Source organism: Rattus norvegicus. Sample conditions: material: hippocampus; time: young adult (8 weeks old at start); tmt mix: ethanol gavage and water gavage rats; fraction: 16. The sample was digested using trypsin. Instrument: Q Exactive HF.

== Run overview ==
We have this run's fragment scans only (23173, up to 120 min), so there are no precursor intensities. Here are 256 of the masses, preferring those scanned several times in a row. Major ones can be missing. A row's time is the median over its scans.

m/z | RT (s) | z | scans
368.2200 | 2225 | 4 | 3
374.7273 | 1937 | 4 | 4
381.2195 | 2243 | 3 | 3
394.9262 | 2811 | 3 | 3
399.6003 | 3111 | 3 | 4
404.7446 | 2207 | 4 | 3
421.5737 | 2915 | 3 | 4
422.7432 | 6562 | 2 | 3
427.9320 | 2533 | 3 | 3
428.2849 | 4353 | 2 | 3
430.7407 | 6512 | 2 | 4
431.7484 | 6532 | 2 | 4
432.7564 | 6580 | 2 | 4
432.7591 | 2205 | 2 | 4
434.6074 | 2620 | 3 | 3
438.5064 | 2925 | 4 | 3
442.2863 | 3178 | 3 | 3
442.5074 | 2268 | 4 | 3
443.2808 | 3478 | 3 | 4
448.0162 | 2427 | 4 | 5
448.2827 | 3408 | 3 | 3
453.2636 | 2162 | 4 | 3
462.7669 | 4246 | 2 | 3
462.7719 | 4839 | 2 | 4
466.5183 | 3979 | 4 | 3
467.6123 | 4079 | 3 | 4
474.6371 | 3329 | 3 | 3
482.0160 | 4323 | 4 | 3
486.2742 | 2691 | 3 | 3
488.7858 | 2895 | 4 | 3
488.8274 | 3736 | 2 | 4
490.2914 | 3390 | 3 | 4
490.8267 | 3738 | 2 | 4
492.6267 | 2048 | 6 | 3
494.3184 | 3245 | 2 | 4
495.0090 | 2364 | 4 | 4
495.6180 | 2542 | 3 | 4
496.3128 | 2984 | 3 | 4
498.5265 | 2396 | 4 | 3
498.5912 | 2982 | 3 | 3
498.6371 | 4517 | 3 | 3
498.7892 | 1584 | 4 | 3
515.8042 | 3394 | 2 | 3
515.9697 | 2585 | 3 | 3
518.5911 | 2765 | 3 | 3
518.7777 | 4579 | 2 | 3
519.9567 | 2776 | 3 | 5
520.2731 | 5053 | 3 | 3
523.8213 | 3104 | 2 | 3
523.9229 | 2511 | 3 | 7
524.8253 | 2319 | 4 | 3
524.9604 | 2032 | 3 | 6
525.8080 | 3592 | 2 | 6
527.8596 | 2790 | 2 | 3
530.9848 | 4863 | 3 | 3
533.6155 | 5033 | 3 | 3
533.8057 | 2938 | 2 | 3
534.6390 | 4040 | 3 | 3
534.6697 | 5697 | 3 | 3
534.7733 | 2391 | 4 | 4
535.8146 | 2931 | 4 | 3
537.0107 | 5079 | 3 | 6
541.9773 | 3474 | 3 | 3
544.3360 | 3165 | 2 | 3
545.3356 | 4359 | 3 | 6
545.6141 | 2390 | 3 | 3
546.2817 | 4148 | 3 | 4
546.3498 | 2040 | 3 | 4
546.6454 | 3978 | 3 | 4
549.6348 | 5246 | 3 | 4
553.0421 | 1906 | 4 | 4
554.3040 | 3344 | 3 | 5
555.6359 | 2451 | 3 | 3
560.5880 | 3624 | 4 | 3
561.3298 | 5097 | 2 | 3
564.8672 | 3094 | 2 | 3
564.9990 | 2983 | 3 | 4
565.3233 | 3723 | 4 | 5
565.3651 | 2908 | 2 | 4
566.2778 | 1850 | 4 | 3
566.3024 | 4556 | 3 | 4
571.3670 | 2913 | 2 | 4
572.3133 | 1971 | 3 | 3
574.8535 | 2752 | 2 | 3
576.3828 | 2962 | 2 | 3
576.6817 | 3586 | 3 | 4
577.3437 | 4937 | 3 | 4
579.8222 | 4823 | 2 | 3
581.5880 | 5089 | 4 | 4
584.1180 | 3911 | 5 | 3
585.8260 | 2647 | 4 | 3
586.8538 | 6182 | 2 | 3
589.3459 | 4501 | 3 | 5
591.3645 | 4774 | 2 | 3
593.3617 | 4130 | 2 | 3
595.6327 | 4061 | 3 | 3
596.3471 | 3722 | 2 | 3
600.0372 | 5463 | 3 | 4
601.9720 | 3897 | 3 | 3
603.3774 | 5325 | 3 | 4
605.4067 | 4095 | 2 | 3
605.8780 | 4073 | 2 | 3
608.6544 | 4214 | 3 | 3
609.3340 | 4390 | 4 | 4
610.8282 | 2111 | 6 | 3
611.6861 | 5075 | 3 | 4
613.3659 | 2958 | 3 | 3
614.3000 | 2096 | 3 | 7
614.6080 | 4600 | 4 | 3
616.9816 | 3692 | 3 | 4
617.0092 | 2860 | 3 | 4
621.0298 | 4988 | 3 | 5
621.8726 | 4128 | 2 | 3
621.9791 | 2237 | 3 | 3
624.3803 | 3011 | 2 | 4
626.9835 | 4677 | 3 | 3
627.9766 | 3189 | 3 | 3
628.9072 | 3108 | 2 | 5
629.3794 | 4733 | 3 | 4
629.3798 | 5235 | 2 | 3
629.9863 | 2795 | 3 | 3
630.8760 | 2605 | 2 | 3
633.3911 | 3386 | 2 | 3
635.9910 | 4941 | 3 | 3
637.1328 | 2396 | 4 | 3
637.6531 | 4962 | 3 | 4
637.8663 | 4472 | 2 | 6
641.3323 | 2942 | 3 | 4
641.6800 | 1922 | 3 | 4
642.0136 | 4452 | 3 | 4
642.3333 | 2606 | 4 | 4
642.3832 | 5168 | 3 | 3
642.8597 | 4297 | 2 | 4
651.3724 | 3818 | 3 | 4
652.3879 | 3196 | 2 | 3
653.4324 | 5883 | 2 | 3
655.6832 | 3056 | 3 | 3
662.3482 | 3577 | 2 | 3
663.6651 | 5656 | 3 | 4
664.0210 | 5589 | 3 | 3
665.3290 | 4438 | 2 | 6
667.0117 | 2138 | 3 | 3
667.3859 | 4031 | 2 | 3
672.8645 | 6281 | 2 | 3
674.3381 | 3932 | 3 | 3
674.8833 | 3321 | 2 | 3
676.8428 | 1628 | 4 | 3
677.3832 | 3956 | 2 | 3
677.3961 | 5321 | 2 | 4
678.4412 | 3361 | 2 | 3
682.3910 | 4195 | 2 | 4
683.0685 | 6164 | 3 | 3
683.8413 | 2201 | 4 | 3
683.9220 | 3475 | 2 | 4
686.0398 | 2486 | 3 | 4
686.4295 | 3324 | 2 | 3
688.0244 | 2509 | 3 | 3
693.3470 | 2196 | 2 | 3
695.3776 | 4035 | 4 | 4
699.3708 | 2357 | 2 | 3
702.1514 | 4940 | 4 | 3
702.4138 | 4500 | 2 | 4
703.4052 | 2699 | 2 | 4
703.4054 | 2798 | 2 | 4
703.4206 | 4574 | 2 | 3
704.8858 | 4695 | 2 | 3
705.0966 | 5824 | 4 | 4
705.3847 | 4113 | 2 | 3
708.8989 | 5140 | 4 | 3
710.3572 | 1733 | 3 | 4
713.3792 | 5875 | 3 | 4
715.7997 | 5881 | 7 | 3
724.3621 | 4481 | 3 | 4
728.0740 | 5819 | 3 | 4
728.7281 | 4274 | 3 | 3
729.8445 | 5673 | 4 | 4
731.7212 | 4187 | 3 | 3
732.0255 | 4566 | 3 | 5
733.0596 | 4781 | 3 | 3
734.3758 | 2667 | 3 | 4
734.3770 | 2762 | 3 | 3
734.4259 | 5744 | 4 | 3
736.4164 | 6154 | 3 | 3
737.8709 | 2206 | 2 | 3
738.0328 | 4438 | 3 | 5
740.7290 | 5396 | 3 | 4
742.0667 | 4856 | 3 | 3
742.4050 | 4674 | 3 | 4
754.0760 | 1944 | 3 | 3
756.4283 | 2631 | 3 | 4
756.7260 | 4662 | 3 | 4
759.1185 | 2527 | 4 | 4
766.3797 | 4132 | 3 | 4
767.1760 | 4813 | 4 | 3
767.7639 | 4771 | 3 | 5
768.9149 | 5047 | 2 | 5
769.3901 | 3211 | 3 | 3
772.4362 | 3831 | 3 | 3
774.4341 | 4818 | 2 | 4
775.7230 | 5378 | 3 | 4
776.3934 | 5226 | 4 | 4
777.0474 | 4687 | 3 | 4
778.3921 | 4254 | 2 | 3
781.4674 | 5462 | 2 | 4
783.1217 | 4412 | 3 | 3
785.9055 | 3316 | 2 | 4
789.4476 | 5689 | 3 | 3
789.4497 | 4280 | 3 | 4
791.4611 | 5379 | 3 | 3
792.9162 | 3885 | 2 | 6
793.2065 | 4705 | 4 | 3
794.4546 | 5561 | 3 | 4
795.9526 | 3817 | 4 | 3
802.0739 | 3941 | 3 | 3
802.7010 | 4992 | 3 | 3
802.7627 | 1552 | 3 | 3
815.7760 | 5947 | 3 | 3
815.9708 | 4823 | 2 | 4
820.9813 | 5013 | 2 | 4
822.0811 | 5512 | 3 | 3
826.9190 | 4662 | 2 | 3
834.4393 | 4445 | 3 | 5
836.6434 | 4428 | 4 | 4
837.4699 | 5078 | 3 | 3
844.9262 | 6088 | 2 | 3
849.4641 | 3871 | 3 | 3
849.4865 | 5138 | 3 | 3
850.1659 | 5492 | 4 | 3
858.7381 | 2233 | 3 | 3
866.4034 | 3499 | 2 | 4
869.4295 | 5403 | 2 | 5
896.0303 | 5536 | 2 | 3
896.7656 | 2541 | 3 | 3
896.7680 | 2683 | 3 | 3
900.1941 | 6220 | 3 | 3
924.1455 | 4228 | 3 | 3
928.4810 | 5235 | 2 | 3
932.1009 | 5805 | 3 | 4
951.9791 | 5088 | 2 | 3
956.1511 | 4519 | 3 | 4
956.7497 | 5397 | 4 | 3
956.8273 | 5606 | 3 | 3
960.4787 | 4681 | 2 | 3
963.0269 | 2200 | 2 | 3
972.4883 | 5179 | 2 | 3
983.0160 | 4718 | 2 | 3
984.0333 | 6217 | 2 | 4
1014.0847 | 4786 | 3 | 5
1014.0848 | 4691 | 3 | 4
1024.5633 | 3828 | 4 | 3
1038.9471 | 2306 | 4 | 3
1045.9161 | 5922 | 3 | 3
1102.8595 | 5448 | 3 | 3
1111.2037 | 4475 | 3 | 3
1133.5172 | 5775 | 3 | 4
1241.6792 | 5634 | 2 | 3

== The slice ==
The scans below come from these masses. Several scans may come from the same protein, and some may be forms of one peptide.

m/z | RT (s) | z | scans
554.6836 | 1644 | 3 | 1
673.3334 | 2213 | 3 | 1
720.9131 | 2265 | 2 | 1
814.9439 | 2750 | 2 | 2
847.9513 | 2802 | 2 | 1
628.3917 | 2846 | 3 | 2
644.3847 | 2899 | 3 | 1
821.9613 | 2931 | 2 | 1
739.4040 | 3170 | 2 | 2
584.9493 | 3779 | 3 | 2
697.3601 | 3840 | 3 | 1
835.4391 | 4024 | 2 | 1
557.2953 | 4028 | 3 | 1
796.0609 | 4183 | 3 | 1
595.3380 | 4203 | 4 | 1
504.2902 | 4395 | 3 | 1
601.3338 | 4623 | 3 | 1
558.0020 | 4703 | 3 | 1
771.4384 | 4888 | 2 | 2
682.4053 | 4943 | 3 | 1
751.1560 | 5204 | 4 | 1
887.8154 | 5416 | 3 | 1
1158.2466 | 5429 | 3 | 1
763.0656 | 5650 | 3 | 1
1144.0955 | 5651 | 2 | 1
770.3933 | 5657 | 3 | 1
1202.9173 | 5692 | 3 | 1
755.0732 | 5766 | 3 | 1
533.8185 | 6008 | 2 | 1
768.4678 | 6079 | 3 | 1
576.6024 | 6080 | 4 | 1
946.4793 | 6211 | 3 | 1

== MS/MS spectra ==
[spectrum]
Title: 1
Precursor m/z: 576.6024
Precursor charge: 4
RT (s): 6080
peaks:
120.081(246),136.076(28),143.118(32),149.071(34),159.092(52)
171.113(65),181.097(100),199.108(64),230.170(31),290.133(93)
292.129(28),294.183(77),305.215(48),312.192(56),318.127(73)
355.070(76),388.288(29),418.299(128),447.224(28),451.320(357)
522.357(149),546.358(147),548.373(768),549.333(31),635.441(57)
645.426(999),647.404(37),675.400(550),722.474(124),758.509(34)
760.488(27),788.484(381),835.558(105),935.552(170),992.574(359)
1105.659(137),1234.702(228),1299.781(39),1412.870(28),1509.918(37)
Top hit: [TMTpro]-LQELFGLEPTIIPPK[TMTpro], almost certain
Marked peaks: 120.081 is F immonium, 143.118 is GL-28 internal, 171.113 is GL internal, 181.097 is PT-18 internal, 199.108 is PT internal, 294.183 is PTI-18 internal, 305.215 is cleaved tag, 312.192 is PTI internal, 418.299 is b1, 447.224 is ELFG internal, 451.320 is y1, 546.358 is b2, 548.373 is y2, 645.426 is y3, 647.404 is a3, 675.400 is b3, 758.509 is y4, 760.488 is a4, 788.484 is b4, 935.552 is b5, 992.574 is b6, 1105.659 is b7, 1234.702 is b8

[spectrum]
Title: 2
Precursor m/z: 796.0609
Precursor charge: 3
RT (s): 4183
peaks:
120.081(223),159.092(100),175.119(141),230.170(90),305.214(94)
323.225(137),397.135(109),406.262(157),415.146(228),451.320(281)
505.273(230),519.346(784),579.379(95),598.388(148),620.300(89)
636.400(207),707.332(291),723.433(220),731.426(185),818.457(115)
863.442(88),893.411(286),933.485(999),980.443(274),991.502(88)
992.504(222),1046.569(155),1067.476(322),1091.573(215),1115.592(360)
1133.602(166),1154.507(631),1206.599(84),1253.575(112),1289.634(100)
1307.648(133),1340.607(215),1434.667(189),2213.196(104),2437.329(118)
Top hit: [TMTpro]-TIPDSDISVSSSWSDSTAAR, almost certain
Marked peaks: 159.092 is W immonium, 175.119 is y1, 305.214 is cleaved tag, 406.262 is b1, 415.146 is PDSD internal, 505.273 is y5, 519.346 is b2, 598.388 is b3-18, 620.300 is y6, 707.332 is y7, 731.426 is b4, 818.457 is b5, 893.411 is y8, 933.485 is b6, 980.443 is y9, 1046.569 is b7, 1067.476 is y10, 1115.592 is b8-18, 1133.602 is b8, 1154.507 is y11, 1253.575 is y12, 1340.607 is y13

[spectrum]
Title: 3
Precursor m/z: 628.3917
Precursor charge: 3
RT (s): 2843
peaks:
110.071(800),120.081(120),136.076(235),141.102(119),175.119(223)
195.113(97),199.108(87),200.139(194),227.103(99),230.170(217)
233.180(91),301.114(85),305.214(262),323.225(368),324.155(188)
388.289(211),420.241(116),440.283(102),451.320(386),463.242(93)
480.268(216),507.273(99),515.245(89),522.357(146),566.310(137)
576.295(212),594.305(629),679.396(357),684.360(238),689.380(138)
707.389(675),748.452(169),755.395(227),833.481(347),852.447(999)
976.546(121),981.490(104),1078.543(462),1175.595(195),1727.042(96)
Top hit: [TMTpro]-GLK[TMTpro]PMPEAK[TMTpro], highly likely
Marked peaks: 305.214 is cleaved tag, 451.320 is y1, 480.268 is y6-17^2, 522.357 is y2, 748.452 is y4, 976.546 is y6

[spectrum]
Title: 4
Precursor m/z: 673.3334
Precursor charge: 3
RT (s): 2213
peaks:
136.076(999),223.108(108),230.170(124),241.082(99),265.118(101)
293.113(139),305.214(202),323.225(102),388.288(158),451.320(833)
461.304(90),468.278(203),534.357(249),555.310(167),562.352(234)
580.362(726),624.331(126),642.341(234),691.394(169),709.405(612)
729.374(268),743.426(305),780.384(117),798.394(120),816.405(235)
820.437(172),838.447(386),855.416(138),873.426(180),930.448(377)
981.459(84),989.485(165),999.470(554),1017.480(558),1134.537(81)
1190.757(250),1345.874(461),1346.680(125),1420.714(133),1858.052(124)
Top hit: [TMTpro]-YSSSSGGSYEEEK[TMTpro], almost certain
Marked peaks: 136.076 is Y immonium, 265.118 is YE-28 internal, 293.113 is YE internal, 305.214 is cleaved tag, 451.320 is y1, 468.278 is b1, 555.310 is b2, 562.352 is y2-18, 580.362 is y2, 624.331 is b3-18, 642.341 is b3, 691.394 is y3-18, 709.405 is y3, 729.374 is b4, 798.394 is b5-18, 816.405 is b5, 820.437 is y4-18, 838.447 is y4, 855.416 is b6-18, 873.426 is b6, 930.448 is b7, 989.485 is a8, 999.470 is b8-18, 1017.480 is b8

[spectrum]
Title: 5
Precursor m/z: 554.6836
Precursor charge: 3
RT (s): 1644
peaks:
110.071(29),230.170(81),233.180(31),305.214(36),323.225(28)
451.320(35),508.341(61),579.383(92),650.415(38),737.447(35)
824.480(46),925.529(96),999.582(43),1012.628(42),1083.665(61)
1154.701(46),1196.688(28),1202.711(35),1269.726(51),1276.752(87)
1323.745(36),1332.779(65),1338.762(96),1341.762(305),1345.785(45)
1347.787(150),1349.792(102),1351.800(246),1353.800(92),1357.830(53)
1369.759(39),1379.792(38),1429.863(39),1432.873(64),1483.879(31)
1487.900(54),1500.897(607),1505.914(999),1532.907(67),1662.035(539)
Top hit: [TMTpro]-K[TMTpro]TSSAAGK[TMTpro], highly likely
Marked peaks: 305.214 is cleaved tag, 451.320 is y1, 508.341 is y2, 579.383 is y3, 650.415 is y4, 737.447 is y5, 824.480 is y6, 925.529 is y7, 1012.628 is b4, 1083.665 is b5, 1154.701 is b6, 1662.035 is precursor

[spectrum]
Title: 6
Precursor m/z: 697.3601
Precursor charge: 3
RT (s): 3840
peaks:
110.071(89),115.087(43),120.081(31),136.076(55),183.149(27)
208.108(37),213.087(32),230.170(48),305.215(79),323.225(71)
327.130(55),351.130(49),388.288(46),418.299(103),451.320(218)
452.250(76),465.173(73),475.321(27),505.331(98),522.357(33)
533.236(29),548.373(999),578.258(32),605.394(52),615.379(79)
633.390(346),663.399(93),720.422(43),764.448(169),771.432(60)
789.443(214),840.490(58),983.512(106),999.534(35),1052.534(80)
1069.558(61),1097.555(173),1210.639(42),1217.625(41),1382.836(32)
Top hit: [TMTpro]-LSQSS[Phospho]PDNITDPK[TMTpro], highly likely
Marked peaks: 213.087 is PD internal, 305.215 is cleaved tag, 327.130 is PDN internal, 418.299 is b1, 451.320 is y1, 505.331 is b2, 548.373 is y2, 605.394 is a3, 615.379 is b3-18, 633.390 is b3, 663.399 is y3, 720.422 is b4, 764.448 is y4, 789.443 is b5-98

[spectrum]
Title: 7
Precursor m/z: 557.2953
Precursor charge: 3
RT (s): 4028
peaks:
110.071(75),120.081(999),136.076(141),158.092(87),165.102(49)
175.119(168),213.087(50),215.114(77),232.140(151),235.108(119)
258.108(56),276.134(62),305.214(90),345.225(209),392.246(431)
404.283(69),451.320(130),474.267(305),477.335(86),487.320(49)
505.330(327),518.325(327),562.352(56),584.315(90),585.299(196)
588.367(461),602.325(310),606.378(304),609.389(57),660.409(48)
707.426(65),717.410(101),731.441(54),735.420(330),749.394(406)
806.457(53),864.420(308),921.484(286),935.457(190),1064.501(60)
Top hit: [TMTpro]-SLTEADFQELGR, almost certain
Marked peaks: 120.081 is F immonium, 158.092 is y1-17, 175.119 is y1, 215.114 is y2-17, 232.140 is y2, 258.108 is QE internal, 276.134 is FQ internal, 305.214 is cleaved tag, 345.225 is y3, 392.246 is b1, 474.267 is y4, 477.335 is a2, 487.320 is b2-18, 505.330 is b2, 584.315 is y5-18, 585.299 is y5-17, 588.367 is b3-18, 602.325 is y5, 606.378 is b3, 707.426 is a4, 717.410 is b4-18, 735.420 is b4, 749.394 is y6, 806.457 is b5, 864.420 is y7, 921.484 is b6, 935.457 is y8, 1064.501 is y9

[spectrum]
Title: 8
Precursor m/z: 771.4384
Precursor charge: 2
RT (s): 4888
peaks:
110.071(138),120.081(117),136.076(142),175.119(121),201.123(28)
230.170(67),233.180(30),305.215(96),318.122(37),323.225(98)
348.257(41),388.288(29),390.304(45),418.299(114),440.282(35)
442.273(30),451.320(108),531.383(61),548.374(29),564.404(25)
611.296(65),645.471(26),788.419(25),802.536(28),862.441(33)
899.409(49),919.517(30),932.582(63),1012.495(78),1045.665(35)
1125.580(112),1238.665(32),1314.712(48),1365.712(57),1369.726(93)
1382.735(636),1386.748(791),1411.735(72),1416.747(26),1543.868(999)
Top hit: [TMTpro]-LLLSAELYC[Carbamidomethyl]R, highly likely
Marked peaks: 136.076 is Y immonium, 175.119 is y1, 305.215 is cleaved tag, 318.122 is y2-17, 390.304 is a1, 418.299 is b1, 531.383 is b2, 611.296 is y4, 802.536 is b5

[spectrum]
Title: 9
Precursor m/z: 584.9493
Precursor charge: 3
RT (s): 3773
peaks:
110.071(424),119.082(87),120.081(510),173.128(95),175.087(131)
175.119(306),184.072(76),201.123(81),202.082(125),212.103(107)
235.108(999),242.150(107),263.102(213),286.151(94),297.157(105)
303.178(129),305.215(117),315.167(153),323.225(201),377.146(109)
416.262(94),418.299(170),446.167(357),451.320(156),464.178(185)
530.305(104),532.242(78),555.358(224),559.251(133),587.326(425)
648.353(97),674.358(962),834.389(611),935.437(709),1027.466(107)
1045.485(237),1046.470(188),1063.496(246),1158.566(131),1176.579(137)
Top hit: DFNSIIQTC[Carbamidomethyl]SGNIQR, almost certain
Marked peaks: 120.081 is F immonium, 173.128 is SI-28 internal, 175.119 is y1, 184.072 is NS-18 internal, 201.123 is SI internal, 202.082 is NS internal, 235.108 is a2, 242.150 is IQ internal, 263.102 is b2, 286.151 is y2-17, 297.157 is NSI-18 internal, 303.178 is y2, 315.167 is NSI internal, 377.146 is b3, 416.262 is y3, 446.167 is b4-18, 464.178 is b4, 530.305 is y4, 559.251 is b5-18, 587.326 is y5, 674.358 is y6, 834.389 is y7, 935.437 is y8, 1045.485 is y9-18, 1046.470 is y9-17, 1063.496 is y9, 1158.566 is y10-18, 1176.579 is y10

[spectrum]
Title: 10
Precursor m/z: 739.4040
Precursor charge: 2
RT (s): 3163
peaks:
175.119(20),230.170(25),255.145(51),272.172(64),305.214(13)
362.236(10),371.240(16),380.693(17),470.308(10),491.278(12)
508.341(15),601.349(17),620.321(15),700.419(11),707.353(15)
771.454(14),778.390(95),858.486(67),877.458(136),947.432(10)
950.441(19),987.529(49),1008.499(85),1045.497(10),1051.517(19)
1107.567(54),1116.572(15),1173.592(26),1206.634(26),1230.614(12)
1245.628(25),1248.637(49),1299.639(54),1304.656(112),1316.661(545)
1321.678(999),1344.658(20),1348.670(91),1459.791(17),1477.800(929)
Top hit: [TMTpro]-GEESAVMVVPR, almost certain
Marked peaks: 175.119 is y1, 255.145 is y2-17, 272.172 is y2, 305.214 is cleaved tag, 362.236 is b1, 371.240 is y3, 470.308 is y4, 491.278 is b2, 601.349 is y5, 620.321 is b3, 700.419 is y6, 707.353 is b4, 771.454 is y7, 778.390 is b5, 858.486 is y8, 877.458 is b6, 987.529 is y9, 1008.499 is b7, 1107.567 is b8, 1116.572 is y10, 1206.634 is b9, 1477.800 is precursor

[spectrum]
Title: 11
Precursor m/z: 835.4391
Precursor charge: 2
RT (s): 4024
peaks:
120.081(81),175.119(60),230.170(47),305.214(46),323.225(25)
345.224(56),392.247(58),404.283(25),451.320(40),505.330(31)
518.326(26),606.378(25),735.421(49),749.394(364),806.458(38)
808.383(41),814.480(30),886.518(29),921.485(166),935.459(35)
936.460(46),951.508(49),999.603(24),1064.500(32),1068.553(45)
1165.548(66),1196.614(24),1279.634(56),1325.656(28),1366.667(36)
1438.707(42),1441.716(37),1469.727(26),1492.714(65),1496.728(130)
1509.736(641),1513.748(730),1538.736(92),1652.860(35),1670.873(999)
Same neutral mass as scan 7, at another charge and at about the same time. Recurring here: scan 7's b4, b5, b6, y1, y3, y6, y8 and y9.
Top hit: [TMTpro]-SLTEADFQELGR, almost certain
Marked peaks: 120.081 is F immonium, 175.119 is y1, 305.214 is cleaved tag, 345.224 is y3, 392.247 is b1, 505.330 is b2, 606.378 is b3, 735.421 is b4, 749.394 is y6, 806.458 is b5, 921.485 is b6, 935.459 is y8, 1064.500 is y9, 1068.553 is b7, 1165.548 is y10, 1196.614 is b8, 1325.656 is b9

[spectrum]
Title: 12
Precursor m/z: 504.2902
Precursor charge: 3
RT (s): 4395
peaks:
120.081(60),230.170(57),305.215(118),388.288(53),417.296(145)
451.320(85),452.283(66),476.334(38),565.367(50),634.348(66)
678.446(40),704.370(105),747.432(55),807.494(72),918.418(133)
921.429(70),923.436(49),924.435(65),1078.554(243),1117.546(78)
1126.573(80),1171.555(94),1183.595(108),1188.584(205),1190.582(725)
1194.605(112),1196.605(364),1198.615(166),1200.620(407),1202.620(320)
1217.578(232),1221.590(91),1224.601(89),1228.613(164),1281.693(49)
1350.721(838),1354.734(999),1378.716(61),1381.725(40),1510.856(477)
Top hit: no confident match

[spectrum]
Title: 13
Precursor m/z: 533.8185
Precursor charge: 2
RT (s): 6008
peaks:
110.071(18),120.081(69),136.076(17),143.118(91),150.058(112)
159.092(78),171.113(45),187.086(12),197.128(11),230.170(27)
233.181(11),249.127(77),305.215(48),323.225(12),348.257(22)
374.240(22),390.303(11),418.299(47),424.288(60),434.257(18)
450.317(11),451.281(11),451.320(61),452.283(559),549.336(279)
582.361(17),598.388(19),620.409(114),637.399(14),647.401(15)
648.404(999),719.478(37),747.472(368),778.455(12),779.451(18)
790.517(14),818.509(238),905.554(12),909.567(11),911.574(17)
Top hit: [TMTpro]-FPVVAVM, almost certain
Marked peaks: 120.081 is F immonium, 143.118 is VA-28 internal, 150.058 is y1, 171.113 is VA internal, 197.128 is PV internal, 249.127 is y2, 305.215 is cleaved tag, 424.288 is a1, 452.283 is b1, 549.336 is b2, 620.409 is a3, 648.404 is b3, 719.478 is a4, 747.472 is b4, 790.517 is a5, 818.509 is b5

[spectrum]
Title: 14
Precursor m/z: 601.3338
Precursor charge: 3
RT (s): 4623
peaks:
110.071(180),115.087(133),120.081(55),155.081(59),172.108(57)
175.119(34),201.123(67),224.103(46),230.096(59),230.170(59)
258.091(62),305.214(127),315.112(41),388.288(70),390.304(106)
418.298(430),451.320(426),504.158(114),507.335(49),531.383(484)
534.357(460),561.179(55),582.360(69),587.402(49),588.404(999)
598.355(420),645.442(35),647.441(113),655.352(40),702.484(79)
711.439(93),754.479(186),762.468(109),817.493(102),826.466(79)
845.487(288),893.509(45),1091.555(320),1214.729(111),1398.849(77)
Top hit: [TMTpro]-LLGPC[Carbamidomethyl]MDIM[Oxidation]K[TMTpro], almost certain
Marked peaks: 155.081 is GP internal, 230.096 is PC[Carbamidomethyl]-28 internal, 258.091 is PC[Carbamidomethyl] internal, 305.214 is cleaved tag, 315.112 is GPC[Carbamidomethyl] internal, 390.304 is a1, 418.298 is b1, 451.320 is y1, 504.158 is PC[Carbamidomethyl]MD internal, 531.383 is b2, 534.357 is y2-64, 588.404 is b3, 598.355 is y2, 647.441 is y3-64, 711.439 is y3, 762.468 is y4-64, 817.493 is a5, 826.466 is y4, 845.487 is b5, 893.509 is y5-64, 1091.555 is b7

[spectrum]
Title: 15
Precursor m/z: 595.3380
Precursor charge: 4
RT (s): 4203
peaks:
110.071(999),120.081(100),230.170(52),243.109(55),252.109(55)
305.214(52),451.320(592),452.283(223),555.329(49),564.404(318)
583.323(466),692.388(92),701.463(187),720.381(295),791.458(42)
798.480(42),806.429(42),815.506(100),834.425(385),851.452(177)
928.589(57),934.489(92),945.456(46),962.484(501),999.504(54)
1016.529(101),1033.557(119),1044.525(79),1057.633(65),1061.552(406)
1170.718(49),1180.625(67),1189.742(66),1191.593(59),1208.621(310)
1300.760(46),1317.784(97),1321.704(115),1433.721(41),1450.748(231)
Top hit: [TMTpro]-FMHNQVFIELNHIK[TMTpro], almost certain
Marked peaks: 110.071 is H immonium, 120.081 is F immonium, 243.109 is NQ internal, 252.109 is HN internal, 305.214 is cleaved tag, 451.320 is y1, 452.283 is b1, 555.329 is a2, 564.404 is y2, 583.323 is b2, 692.388 is a3, 701.463 is y3, 720.381 is b3, 798.480 is y4-17, 806.429 is a4, 815.506 is y4, 834.425 is b4, 928.589 is y5, 934.489 is a5, 945.456 is b5-17, 962.484 is b5, 1033.557 is a6, 1044.525 is b6-17, 1057.633 is y6, 1061.552 is b6, 1170.718 is y7, 1180.625 is a7, 1191.593 is b7-17, 1208.621 is b7, 1300.760 is y8-17, 1317.784 is y8, 1321.704 is b8, 1433.721 is b9-17, 1450.748 is b9

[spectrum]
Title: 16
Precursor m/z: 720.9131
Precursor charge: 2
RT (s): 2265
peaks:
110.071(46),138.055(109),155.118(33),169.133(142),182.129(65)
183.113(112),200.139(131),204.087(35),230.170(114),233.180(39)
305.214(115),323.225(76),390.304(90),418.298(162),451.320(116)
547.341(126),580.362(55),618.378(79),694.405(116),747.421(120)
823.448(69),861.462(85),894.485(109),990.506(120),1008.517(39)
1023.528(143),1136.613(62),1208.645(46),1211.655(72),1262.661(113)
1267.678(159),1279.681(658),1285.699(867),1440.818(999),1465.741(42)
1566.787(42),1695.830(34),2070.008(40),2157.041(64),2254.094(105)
Top hit: [TMTpro]-LEAENEK[TMTpro], about even / [TMTpro]-IEAENEK[TMTpro], about even
I/L variants: identical fragment masses.
Marked peaks (first sequence): 305.214 is cleaved tag, 390.304 is a1, 418.298 is b1, 451.320 is y1, 547.341 is b2, 580.362 is y2, 618.378 is b3, 694.405 is y3, 747.421 is b4, 823.448 is y4, 861.462 is b5, 894.485 is y5, 990.506 is b6, 1023.528 is y6, 1440.818 is precursor

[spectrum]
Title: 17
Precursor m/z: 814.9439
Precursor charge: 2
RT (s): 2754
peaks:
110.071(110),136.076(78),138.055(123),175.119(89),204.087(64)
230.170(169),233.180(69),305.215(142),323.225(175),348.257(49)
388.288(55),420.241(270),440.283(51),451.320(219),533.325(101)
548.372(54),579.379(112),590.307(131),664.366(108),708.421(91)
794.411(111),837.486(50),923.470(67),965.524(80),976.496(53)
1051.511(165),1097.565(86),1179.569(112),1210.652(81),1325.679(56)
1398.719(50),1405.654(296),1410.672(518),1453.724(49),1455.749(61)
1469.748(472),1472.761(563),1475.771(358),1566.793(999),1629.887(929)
Top hit: [TMTpro]-DIMEQEQK[TMTpro], highly likely
Marked peaks: 305.215 is cleaved tag, 420.241 is b1, 451.320 is y1, 533.325 is b2, 579.379 is y2, 664.366 is b3, 708.421 is y3, 965.524 is y5

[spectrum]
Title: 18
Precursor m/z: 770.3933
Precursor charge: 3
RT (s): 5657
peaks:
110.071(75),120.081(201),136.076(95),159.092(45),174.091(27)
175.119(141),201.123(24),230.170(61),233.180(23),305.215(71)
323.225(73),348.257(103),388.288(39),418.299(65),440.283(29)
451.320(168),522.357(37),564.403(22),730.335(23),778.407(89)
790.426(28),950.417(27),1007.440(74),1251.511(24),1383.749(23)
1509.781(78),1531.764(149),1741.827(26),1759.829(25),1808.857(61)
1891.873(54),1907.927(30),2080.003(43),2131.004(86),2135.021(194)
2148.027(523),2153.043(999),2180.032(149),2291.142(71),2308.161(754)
Top hit: [TMTpro]-LMNDFSSALNNFQVVQR with a sodium ion in place of a proton (+21.982 Da); the site is not settled, less likely
Marked peaks: 120.081 is F immonium, 175.119 is y1, 305.215 is cleaved tag, 418.299 is b1, 1509.781 is y13, 1808.857 is b13, 1891.873 is y16, 1907.927 is b14

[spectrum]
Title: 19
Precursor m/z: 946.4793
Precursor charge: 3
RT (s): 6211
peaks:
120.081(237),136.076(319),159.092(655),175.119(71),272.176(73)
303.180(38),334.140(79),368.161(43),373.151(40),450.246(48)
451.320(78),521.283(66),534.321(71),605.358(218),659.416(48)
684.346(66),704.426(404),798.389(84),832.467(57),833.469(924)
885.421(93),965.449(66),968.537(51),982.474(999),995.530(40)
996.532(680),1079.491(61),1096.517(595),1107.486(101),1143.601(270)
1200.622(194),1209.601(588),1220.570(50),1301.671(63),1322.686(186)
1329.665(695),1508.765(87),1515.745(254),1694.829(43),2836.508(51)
Top hit: [TMTpro]-TQAVEYFGEWILNPSNYAFQR, almost certain
Marked peaks: 120.081 is F immonium, 136.076 is Y immonium, 159.092 is W immonium, 175.119 is y1, 303.180 is y2, 334.140 is FGE internal, 368.161 is YFG internal, 373.151 is GEW internal, 450.246 is y3, 521.283 is y4, 534.321 is b2, 605.358 is b3, 684.346 is y5, 704.426 is b4, 798.389 is y6, 833.469 is b5, 885.421 is y7, 965.449 is y8-17, 968.537 is a6, 982.474 is y8, 996.532 is b6, 1079.491 is y9-17, 1096.517 is y9, 1143.601 is b7, 1200.622 is b8, 1209.601 is y10, 1301.671 is a9, 1322.686 is y11, 1329.665 is b9, 1508.765 is y12, 1515.745 is b10, 1694.829 is y14

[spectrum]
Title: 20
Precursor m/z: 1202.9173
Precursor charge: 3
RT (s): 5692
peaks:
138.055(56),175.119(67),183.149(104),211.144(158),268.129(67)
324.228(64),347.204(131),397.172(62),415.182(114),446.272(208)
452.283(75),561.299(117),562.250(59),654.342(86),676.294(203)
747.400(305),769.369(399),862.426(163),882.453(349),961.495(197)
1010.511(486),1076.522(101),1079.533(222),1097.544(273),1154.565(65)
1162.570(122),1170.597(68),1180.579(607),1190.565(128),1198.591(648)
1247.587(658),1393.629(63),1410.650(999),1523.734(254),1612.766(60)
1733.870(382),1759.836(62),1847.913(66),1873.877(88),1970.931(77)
Top hit: [TMTpro]-FSN[Deamidated]DLQSTPSTEFNPLIYGNDVDSVDVATR, almost certain
Marked peaks: 175.119 is y1, 183.149 is PL-28 internal, 211.144 is PL internal, 324.228 is PLI internal, 347.204 is y3, 415.182 is PSTE internal, 446.272 is y4, 452.283 is b1, 561.299 is y5, 562.250 is PSTEF internal, 654.342 is b3, 676.294 is PSTEFN internal, 747.400 is y7, 769.369 is b4, 862.426 is y8, 882.453 is b5, 961.495 is y9, 1010.511 is b6, 1076.522 is y10, 1079.533 is b7-18, 1097.544 is b7, 1170.597 is a8, 1180.579 is b8-18, 1190.565 is y11, 1198.591 is b8, 1247.587 is y12, 1393.629 is y13-17, 1410.650 is y13, 1523.734 is y14, 1612.766 is b12, 1733.870 is y16, 1759.836 is b13, 1847.913 is y17, 1873.877 is b14, 1970.931 is b15

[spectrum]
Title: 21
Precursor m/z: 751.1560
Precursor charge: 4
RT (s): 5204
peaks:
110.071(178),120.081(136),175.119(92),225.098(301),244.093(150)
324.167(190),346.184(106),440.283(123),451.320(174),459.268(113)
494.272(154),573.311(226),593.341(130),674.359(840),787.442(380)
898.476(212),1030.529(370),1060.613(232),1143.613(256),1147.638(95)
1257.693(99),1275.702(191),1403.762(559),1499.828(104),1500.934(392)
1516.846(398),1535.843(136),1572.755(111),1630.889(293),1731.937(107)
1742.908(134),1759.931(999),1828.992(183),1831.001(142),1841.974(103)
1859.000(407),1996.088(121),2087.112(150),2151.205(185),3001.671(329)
Top hit: [TMTpro]-SHVGLVYSQQINEVLDQLTNLNGR, almost certain
Marked peaks: 110.071 is H immonium, 175.119 is y1, 244.093 is NE internal, 346.184 is y3, 459.268 is y4, 573.311 is y5, 674.359 is y6, 787.442 is y7, 898.476 is y8-17, 1030.529 is y9, 1060.613 is b7, 1143.613 is y10, 1147.638 is b8, 1257.693 is b9-18, 1275.702 is b9, 1403.762 is b10, 1499.828 is b11-17, 1516.846 is b11, 1630.889 is b12, 1731.937 is a13, 1742.908 is b13-17, 1759.931 is b13, 1831.001 is a14, 1841.974 is b14-17, 1859.000 is b14, 2087.112 is b16

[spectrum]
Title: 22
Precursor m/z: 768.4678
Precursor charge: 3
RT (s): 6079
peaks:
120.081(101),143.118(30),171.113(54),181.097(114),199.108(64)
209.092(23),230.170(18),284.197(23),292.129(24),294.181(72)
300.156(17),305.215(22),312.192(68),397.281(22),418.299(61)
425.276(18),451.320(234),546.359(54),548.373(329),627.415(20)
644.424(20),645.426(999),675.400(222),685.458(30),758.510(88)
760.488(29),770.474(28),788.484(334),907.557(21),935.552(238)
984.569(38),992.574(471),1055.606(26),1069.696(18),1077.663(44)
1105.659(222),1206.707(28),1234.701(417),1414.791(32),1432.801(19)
Same neutral mass as scan 1, in a different charge state and at about the same time. The peaks in common include that scan's b5, b6, b7, b8, y1, y2, y3 and y4.
Top hit: [TMTpro]-LQELFGLEPTIIPPK[TMTpro], almost certain
Marked peaks: 120.081 is F immonium, 143.118 is GL-28 internal, 171.113 is GL internal, 181.097 is PT-18 internal, 199.108 is PT internal, 294.181 is PTI-18 internal, 300.156 is GLE internal, 305.215 is cleaved tag, 312.192 is PTI internal, 418.299 is b1, 425.276 is PTII internal, 451.320 is y1, 546.359 is b2, 548.373 is y2, 627.415 is y3-18, 645.426 is y3, 675.400 is b3, 758.510 is y4, 760.488 is a4, 770.474 is b4-18, 788.484 is b4, 907.557 is a5, 935.552 is b5, 992.574 is b6, 1069.696 is y7, 1077.663 is a7, 1105.659 is b7, 1206.707 is a8, 1234.701 is b8, 1414.791 is b10-18, 1432.801 is b10

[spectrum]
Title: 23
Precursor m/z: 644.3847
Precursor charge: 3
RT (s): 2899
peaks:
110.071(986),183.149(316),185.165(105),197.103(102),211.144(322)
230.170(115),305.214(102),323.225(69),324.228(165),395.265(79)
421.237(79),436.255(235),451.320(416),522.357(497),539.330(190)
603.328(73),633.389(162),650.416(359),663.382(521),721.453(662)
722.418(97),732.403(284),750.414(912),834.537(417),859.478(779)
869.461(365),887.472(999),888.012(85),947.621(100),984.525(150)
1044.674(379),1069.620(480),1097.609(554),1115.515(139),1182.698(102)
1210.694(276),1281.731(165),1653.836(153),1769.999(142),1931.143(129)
Top hit: [TMTpro]-MVQSHPLLAQAK[TMTpro], almost certain
Marked peaks: 110.071 is H immonium, 183.149 is PL-28 internal, 211.144 is PL internal, 305.214 is cleaved tag, 324.228 is PLL internal, 395.265 is PLLA internal, 436.255 is b1, 451.320 is y1, 522.357 is y2, 633.389 is y3-17, 650.416 is y3, 663.382 is b3, 721.453 is y4, 722.418 is a4, 732.403 is b4-18, 750.414 is b4, 834.537 is y5, 859.478 is a5, 869.461 is b5-18, 887.472 is b5, 947.621 is y6, 984.525 is b6, 1044.674 is y7, 1069.620 is a7, 1097.609 is b7, 1182.698 is a8, 1210.694 is b8, 1281.731 is b9, 1931.143 is precursor

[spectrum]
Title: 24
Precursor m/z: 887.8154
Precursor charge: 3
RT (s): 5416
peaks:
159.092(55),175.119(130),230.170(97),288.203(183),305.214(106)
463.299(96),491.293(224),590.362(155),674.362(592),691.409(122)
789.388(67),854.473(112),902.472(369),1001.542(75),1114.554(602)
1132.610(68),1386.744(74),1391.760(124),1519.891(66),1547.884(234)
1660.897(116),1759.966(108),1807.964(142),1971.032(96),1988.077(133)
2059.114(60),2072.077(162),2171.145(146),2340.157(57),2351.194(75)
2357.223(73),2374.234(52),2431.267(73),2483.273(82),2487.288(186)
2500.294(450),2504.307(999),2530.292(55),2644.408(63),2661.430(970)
Top hit: [TMTpro]-WVTYFNK[TMTpro]PDIDAWELR, almost certain
Marked peaks: 159.092 is W immonium, 175.119 is y1, 288.203 is y2, 305.214 is cleaved tag, 463.299 is a1, 491.293 is b1, 590.362 is b2, 674.362 is y5, 691.409 is b3, 789.388 is y6, 854.473 is b4, 902.472 is y7, 1001.542 is b5, 1114.554 is y9, 1519.891 is a7, 1547.884 is b7, 1660.897 is y11, 1759.966 is b9, 1807.964 is y12, 1971.032 is y13, 1988.077 is b11, 2059.114 is b12, 2072.077 is y14, 2171.145 is y15, 2357.223 is b14-17, 2374.234 is b14, 2661.430 is precursor

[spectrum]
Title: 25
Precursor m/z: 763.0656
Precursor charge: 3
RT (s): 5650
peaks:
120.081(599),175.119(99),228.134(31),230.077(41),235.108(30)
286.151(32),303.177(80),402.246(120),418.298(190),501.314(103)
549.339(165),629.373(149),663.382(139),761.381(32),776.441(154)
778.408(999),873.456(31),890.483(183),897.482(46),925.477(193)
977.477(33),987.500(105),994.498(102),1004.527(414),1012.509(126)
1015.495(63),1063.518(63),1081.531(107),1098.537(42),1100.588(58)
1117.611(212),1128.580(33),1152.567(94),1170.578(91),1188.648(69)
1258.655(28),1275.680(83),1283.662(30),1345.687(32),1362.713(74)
Top hit: [TMTpro]-LMNDFSSALNNFQVVQR, almost certain
Marked peaks: 120.081 is F immonium, 175.119 is y1, 228.134 is LN internal, 230.077 is ND internal, 235.108 is FS internal, 286.151 is y2-17, 303.177 is y2, 402.246 is y3, 418.298 is b1, 501.314 is y4, 549.339 is b2, 629.373 is y5, 663.382 is b3, 761.381 is b4-17, 776.441 is y6, 778.408 is b4, 873.456 is y7-17, 890.483 is y7, 897.482 is a5, 925.477 is b5, 987.500 is y8-17, 994.498 is b6-18, 1004.527 is y8, 1012.509 is b6, 1081.531 is b7-18, 1100.588 is y9-17, 1117.611 is y9, 1152.567 is b8-18, 1170.578 is b8, 1188.648 is y10, 1258.655 is y11-17, 1275.680 is y11, 1283.662 is b9, 1345.687 is y12-17, 1362.713 is y12

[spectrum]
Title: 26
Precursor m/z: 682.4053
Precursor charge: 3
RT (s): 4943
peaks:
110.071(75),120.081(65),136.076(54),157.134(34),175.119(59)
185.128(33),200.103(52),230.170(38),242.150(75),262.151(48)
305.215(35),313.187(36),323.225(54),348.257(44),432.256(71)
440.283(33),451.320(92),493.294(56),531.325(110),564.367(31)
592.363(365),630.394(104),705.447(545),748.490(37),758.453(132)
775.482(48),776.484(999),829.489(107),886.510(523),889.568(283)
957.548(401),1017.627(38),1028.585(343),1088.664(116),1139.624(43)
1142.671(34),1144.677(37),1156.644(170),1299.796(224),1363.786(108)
Top hit: [TMTpro]-STVLALQAAGAQVVAVSR, almost certain
Marked peaks: 157.134 is LA-28 internal, 175.119 is y1, 185.128 is LA internal, 200.103 is QA internal, 242.150 is LQ internal, 262.151 is y2, 305.215 is cleaved tag, 313.187 is ALQ internal, 432.256 is y4, 493.294 is b2, 531.325 is y5, 564.367 is a3, 592.363 is b3, 630.394 is y6, 705.447 is b4, 748.490 is a5, 758.453 is y7, 776.484 is b5, 829.489 is y8, 886.510 is y9, 889.568 is b6, 957.548 is y10, 1017.627 is b7, 1028.585 is y11, 1088.664 is b8, 1139.624 is y12-17, 1142.671 is b9-17, 1156.644 is y12

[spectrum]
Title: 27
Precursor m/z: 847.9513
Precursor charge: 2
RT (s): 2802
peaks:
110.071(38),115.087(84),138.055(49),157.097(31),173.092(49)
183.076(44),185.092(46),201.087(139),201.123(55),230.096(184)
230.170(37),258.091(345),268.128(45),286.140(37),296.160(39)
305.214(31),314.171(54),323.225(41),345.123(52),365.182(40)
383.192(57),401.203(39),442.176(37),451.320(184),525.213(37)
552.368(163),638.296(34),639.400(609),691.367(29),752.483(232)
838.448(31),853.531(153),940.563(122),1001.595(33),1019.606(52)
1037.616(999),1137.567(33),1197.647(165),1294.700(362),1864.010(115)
Top hit: EALSPC[Carbamidomethyl]PSTISTK[TMTpro], almost certain
Marked peaks: 157.097 is SP-28 internal, 173.092 is a2, 183.076 is b2-18, 185.092 is SP internal, 201.087 is b2, 201.123 is LS internal, 230.096 is PC[Carbamidomethyl]-28 internal, 258.091 is PC[Carbamidomethyl] internal, 268.128 is PST-18 internal, 286.140 is PST internal, 296.160 is b3-18, 305.214 is cleaved tag, 314.171 is b3, 345.123 is SPC[Carbamidomethyl] internal, 383.192 is b4-18, 401.203 is b4, 442.176 is SPC[Carbamidomethyl]P internal, 451.320 is y1, 552.368 is y2, 639.400 is y3, 691.367 is y10^2, 752.483 is y4, 853.531 is y5, 940.563 is y6, 1019.606 is y7-18, 1037.616 is y7, 1197.647 is y8, 1294.700 is y9

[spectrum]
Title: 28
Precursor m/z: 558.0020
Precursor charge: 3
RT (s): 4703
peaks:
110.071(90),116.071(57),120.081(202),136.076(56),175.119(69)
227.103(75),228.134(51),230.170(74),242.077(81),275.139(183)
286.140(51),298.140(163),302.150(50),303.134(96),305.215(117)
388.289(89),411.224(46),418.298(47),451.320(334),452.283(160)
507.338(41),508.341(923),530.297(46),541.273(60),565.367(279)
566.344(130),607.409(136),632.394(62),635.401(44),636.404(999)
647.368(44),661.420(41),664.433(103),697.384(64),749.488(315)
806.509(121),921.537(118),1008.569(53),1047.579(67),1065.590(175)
Top hit: [TMTpro]-FLALGDSGVGK[TMTpro], almost certain
Marked peaks: 120.081 is F immonium, 286.140 is LGD internal, 305.215 is cleaved tag, 451.320 is y1, 452.283 is b1, 508.341 is y2, 565.367 is b2, 607.409 is y3, 636.404 is b3, 664.433 is y4, 749.488 is b4, 806.509 is b5, 921.537 is b6, 1008.569 is b7, 1047.579 is b8-18, 1065.590 is b8

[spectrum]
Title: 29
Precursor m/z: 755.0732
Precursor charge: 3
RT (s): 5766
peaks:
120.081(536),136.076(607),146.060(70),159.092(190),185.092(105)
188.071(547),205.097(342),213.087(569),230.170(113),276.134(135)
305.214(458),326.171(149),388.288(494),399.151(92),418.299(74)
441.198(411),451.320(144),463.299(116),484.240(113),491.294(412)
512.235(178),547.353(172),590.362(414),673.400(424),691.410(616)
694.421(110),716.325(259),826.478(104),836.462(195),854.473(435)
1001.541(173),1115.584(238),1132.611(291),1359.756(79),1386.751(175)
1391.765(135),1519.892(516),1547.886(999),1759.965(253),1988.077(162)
Compared with scan 24, this peptide measures about 398.23 Da lighter. Shared peaks include that scan's b1, b2, b3, b4, b5, b7, b9 and b11. Shifted by that mass: scan 24's y5 to 276.134 (y2 here), y9 to 716.325 (y6 here).
Top hit: [TMTpro]-WVTYFNK[TMTpro]PDIDAW, almost certain
Marked peaks: 120.081 is F immonium, 136.076 is Y immonium, 159.092 is W immonium, 185.092 is PD-28 internal, 205.097 is y1, 213.087 is PD internal, 276.134 is y2, 305.214 is cleaved tag, 326.171 is PDI internal, 441.198 is PDID internal, 463.299 is a1, 491.294 is b1, 512.235 is PDIDA internal, 547.353 is NK[TMTpro] internal, 590.362 is b2, 673.400 is b3-18, 691.410 is b3, 694.421 is FNK[TMTpro] internal, 716.325 is y6, 826.478 is a4, 836.462 is b4-18, 854.473 is b4, 1001.541 is b5, 1115.584 is b6, 1519.892 is a7, 1547.886 is b7, 1759.965 is b9, 1988.077 is b11

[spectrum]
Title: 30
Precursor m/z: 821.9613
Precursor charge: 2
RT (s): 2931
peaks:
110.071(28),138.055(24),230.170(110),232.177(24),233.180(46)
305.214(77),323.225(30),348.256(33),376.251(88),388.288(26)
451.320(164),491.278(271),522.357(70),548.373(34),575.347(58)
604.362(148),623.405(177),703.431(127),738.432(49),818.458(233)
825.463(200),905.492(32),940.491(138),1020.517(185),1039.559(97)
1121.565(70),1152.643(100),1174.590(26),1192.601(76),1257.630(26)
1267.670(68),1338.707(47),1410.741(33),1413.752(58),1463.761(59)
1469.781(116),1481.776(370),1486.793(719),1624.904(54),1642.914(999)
Top hit: [TMTpro]-ADIVDSDTAK[TMTpro], almost certain
Marked peaks: 305.214 is cleaved tag, 348.256 is a1, 376.251 is b1, 451.320 is y1, 491.278 is b2, 522.357 is y2, 604.362 is b3, 623.405 is y3, 703.431 is b4, 738.432 is y4, 818.458 is b5, 825.463 is y5, 905.492 is b6, 940.491 is y6, 1020.517 is b7, 1039.559 is y7, 1121.565 is b8, 1152.643 is y8, 1174.590 is b9-18, 1192.601 is b9, 1267.670 is y9, 1642.914 is precursor

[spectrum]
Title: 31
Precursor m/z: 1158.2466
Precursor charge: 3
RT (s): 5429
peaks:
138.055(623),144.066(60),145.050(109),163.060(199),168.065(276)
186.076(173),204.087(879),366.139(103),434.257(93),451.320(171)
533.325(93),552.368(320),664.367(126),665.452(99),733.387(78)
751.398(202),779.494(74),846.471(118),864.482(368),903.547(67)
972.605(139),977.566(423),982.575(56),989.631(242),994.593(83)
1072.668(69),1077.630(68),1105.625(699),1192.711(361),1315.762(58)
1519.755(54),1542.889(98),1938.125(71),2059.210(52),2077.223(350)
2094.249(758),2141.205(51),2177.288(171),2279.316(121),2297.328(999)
Top hit: [TMTpro]-EVMSLLQPLN[Glycan:HexNAc2Hex6]ITK[TMTpro], highly likely
Marked peaks: 138.055 is HexNAc fragment oxonium, 144.066 is HexNAc fragment oxonium, 168.065 is HexNAc-2H2O oxonium, 186.076 is HexNAc-H2O oxonium, 204.087 is HexNAc oxonium, 366.139 is HexHexNAc oxonium, 434.257 is b1, 451.320 is y1, 533.325 is b2, 552.368 is y2, 664.367 is b3, 665.452 is y3, 733.387 is b4-18, 751.398 is b4, 779.494 is y4, 846.471 is b5-18, 864.482 is b5, 972.605 is y6-17, 977.566 is b6, 989.631 is y6, 1077.630 is a7, 1105.625 is b7, 1315.762 is b9, 1542.889 is b11, 2094.249 is Y0, 2297.328 is Y1

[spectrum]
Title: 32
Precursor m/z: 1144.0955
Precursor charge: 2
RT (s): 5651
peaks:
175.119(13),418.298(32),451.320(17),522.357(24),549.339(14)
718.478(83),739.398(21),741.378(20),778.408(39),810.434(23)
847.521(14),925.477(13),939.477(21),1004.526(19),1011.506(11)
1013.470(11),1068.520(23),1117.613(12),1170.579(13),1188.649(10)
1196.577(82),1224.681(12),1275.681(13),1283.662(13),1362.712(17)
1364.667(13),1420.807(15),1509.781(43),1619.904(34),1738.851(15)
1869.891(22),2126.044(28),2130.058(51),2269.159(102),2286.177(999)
Same neutral mass as scan 25, at another charge and at about the same time. Recurring here: that scan's b8, b9, y1, y8, y9, y10, y11 and y12.
Top hit: [TMTpro]-LMNDFSSALNNFQVVQR, almost certain
Marked peaks: 175.119 is y1, 418.298 is b1, 549.339 is b2, 778.408 is b4, 925.477 is b5, 1004.526 is y8, 1117.613 is y9, 1170.579 is b8, 1188.649 is y10, 1275.681 is y11, 1283.662 is b9, 1362.712 is y12, 1509.781 is y13, 1738.851 is y15, 1869.891 is y16

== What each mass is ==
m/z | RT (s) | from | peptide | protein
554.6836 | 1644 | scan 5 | [TMTpro]-K[TMTpro]TSSAAGK[TMTpro] | H4f3
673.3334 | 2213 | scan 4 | [TMTpro]-YSSSSGGSYEEEK[TMTpro] | Fryl
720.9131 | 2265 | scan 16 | [TMTpro]-LEAENEK[TMTpro] (I or L uncertain) | Fryl
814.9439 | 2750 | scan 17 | [TMTpro]-DIMEQEQK[TMTpro] | Camsap2
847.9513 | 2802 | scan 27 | EALSPC[Carbamidomethyl]PSTISTK[TMTpro] | Camsap2
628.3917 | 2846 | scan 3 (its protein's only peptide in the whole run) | [TMTpro]-GLK[TMTpro]PMPEAK[TMTpro] | Peg3 (rests on one peptide)
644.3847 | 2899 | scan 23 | [TMTpro]-MVQSHPLLAQAK[TMTpro] | Fryl
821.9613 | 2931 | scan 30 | [TMTpro]-ADIVDSDTAK[TMTpro] | Bltp1
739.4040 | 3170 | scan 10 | [TMTpro]-GEESAVMVVPR | Cpq
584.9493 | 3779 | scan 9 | DFNSIIQTC[Carbamidomethyl]SGNIQR | Stx12
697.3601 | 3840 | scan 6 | [TMTpro]-LSQSS[Phospho]PDNITDPK[TMTpro] | Camsap2
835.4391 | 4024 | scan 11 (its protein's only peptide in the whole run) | [TMTpro]-SLTEADFQELGR | Vps4b (rests on one peptide)
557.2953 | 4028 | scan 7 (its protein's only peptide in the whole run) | [TMTpro]-SLTEADFQELGR | Vps4b (rests on one peptide)
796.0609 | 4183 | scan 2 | [TMTpro]-TIPDSDISVSSSWSDSTAAR | Ddr1
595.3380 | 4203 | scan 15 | [TMTpro]-FMHNQVFIELNHIK[TMTpro] | Madd
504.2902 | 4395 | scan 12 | no label | -
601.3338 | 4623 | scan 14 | [TMTpro]-LLGPC[Carbamidomethyl]MDIM[Oxidation]K[TMTpro] | Prkar2a
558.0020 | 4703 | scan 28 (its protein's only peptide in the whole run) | [TMTpro]-FLALGDSGVGK[TMTpro] | Rab27a (rests on one peptide)
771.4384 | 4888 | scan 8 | [TMTpro]-LLLSAELYC[Carbamidomethyl]R | Camsap2
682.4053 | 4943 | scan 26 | [TMTpro]-STVLALQAAGAQVVAVSR | Dcxr
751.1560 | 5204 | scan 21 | [TMTpro]-SHVGLVYSQQINEVLDQLTNLNGR | Madd
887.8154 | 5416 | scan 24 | [TMTpro]-WVTYFNK[TMTpro]PDIDAWELR | Cox5a
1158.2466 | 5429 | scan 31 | [TMTpro]-EVMSLLQPLN[Glycan:HexNAc2Hex6]ITK[TMTpro] | Cpq
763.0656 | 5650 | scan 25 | [TMTpro]-LMNDFSSALNNFQVVQR | Stx12
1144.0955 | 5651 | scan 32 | [TMTpro]-LMNDFSSALNNFQVVQR | Stx12
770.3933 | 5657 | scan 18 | [TMTpro]-LMNDFSSALNNFQVVQR with a sodium ion in place of a proton (+21.982 Da); the site is not settled (only a guess) | Stx12, if the peptide is right
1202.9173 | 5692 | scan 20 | [TMTpro]-FSN[Deamidated]DLQSTPSTEFNPLIYGNDVDSVDVATR | Madd
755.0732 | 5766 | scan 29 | [TMTpro]-WVTYFNK[TMTpro]PDIDAW | Cox5a
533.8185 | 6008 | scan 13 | [TMTpro]-FPVVAVM | Gphn
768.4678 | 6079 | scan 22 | [TMTpro]-LQELFGLEPTIIPPK[TMTpro] | Bltp1
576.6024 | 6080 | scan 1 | [TMTpro]-LQELFGLEPTIIPPK[TMTpro] | Bltp1
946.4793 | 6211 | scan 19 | [TMTpro]-TQAVEYFGEWILNPSNYAFQR | Madd

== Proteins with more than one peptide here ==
- Scans 1, 22 and 30: 2 peptides of Bridge-like lipid transfer protein family member 1 (Bltp1, F1LVK0). These scans cover residues 148-162 and 2480-2489 of its 5042 residues.
- Scans 4, 16 and 23: 3 peptides of FRY like transcription coactivator (Fryl, D3ZQY4). These scans cover residues 1139-1145, 1644-1656 and 3097-3108 of its 3118 residues.
- Scans 6, 8, 17 and 27: 4 peptides of Calmodulin-regulated spectrin-associated protein 2 (Camsap2, D4AEC2). These scans cover residues 74-83, 194-201, 578-590 and 653-665 of its 1470 residues.
- Scans 9, 25 and 32: 2 peptides of Syntaxin-12 (Stx12, G3V7P1). These scans cover residues 21-35 and 106-122 of its 274 residues. Scan 18 may belong here too.
- Scans 10 and 31: 2 peptides of Carboxypeptidase Q (Cpq, Q6IRK9). These scans cover residues 116-126 and 387-399 of its 472 residues.
- Scans 15, 19, 20 and 21: 4 peptides of MAP kinase-activating death domain protein (Madd, O08873). These scans cover residues 460-489, 544-564, 1358-1381 and 1525-1538 of its 1602 residues.
- Scans 24 and 29: 2 peptides of Cytochrome c oxidase subunit 5A, mitochondrial (Cox5a, P11240). These scans cover residues 52-67 of its 146 residues.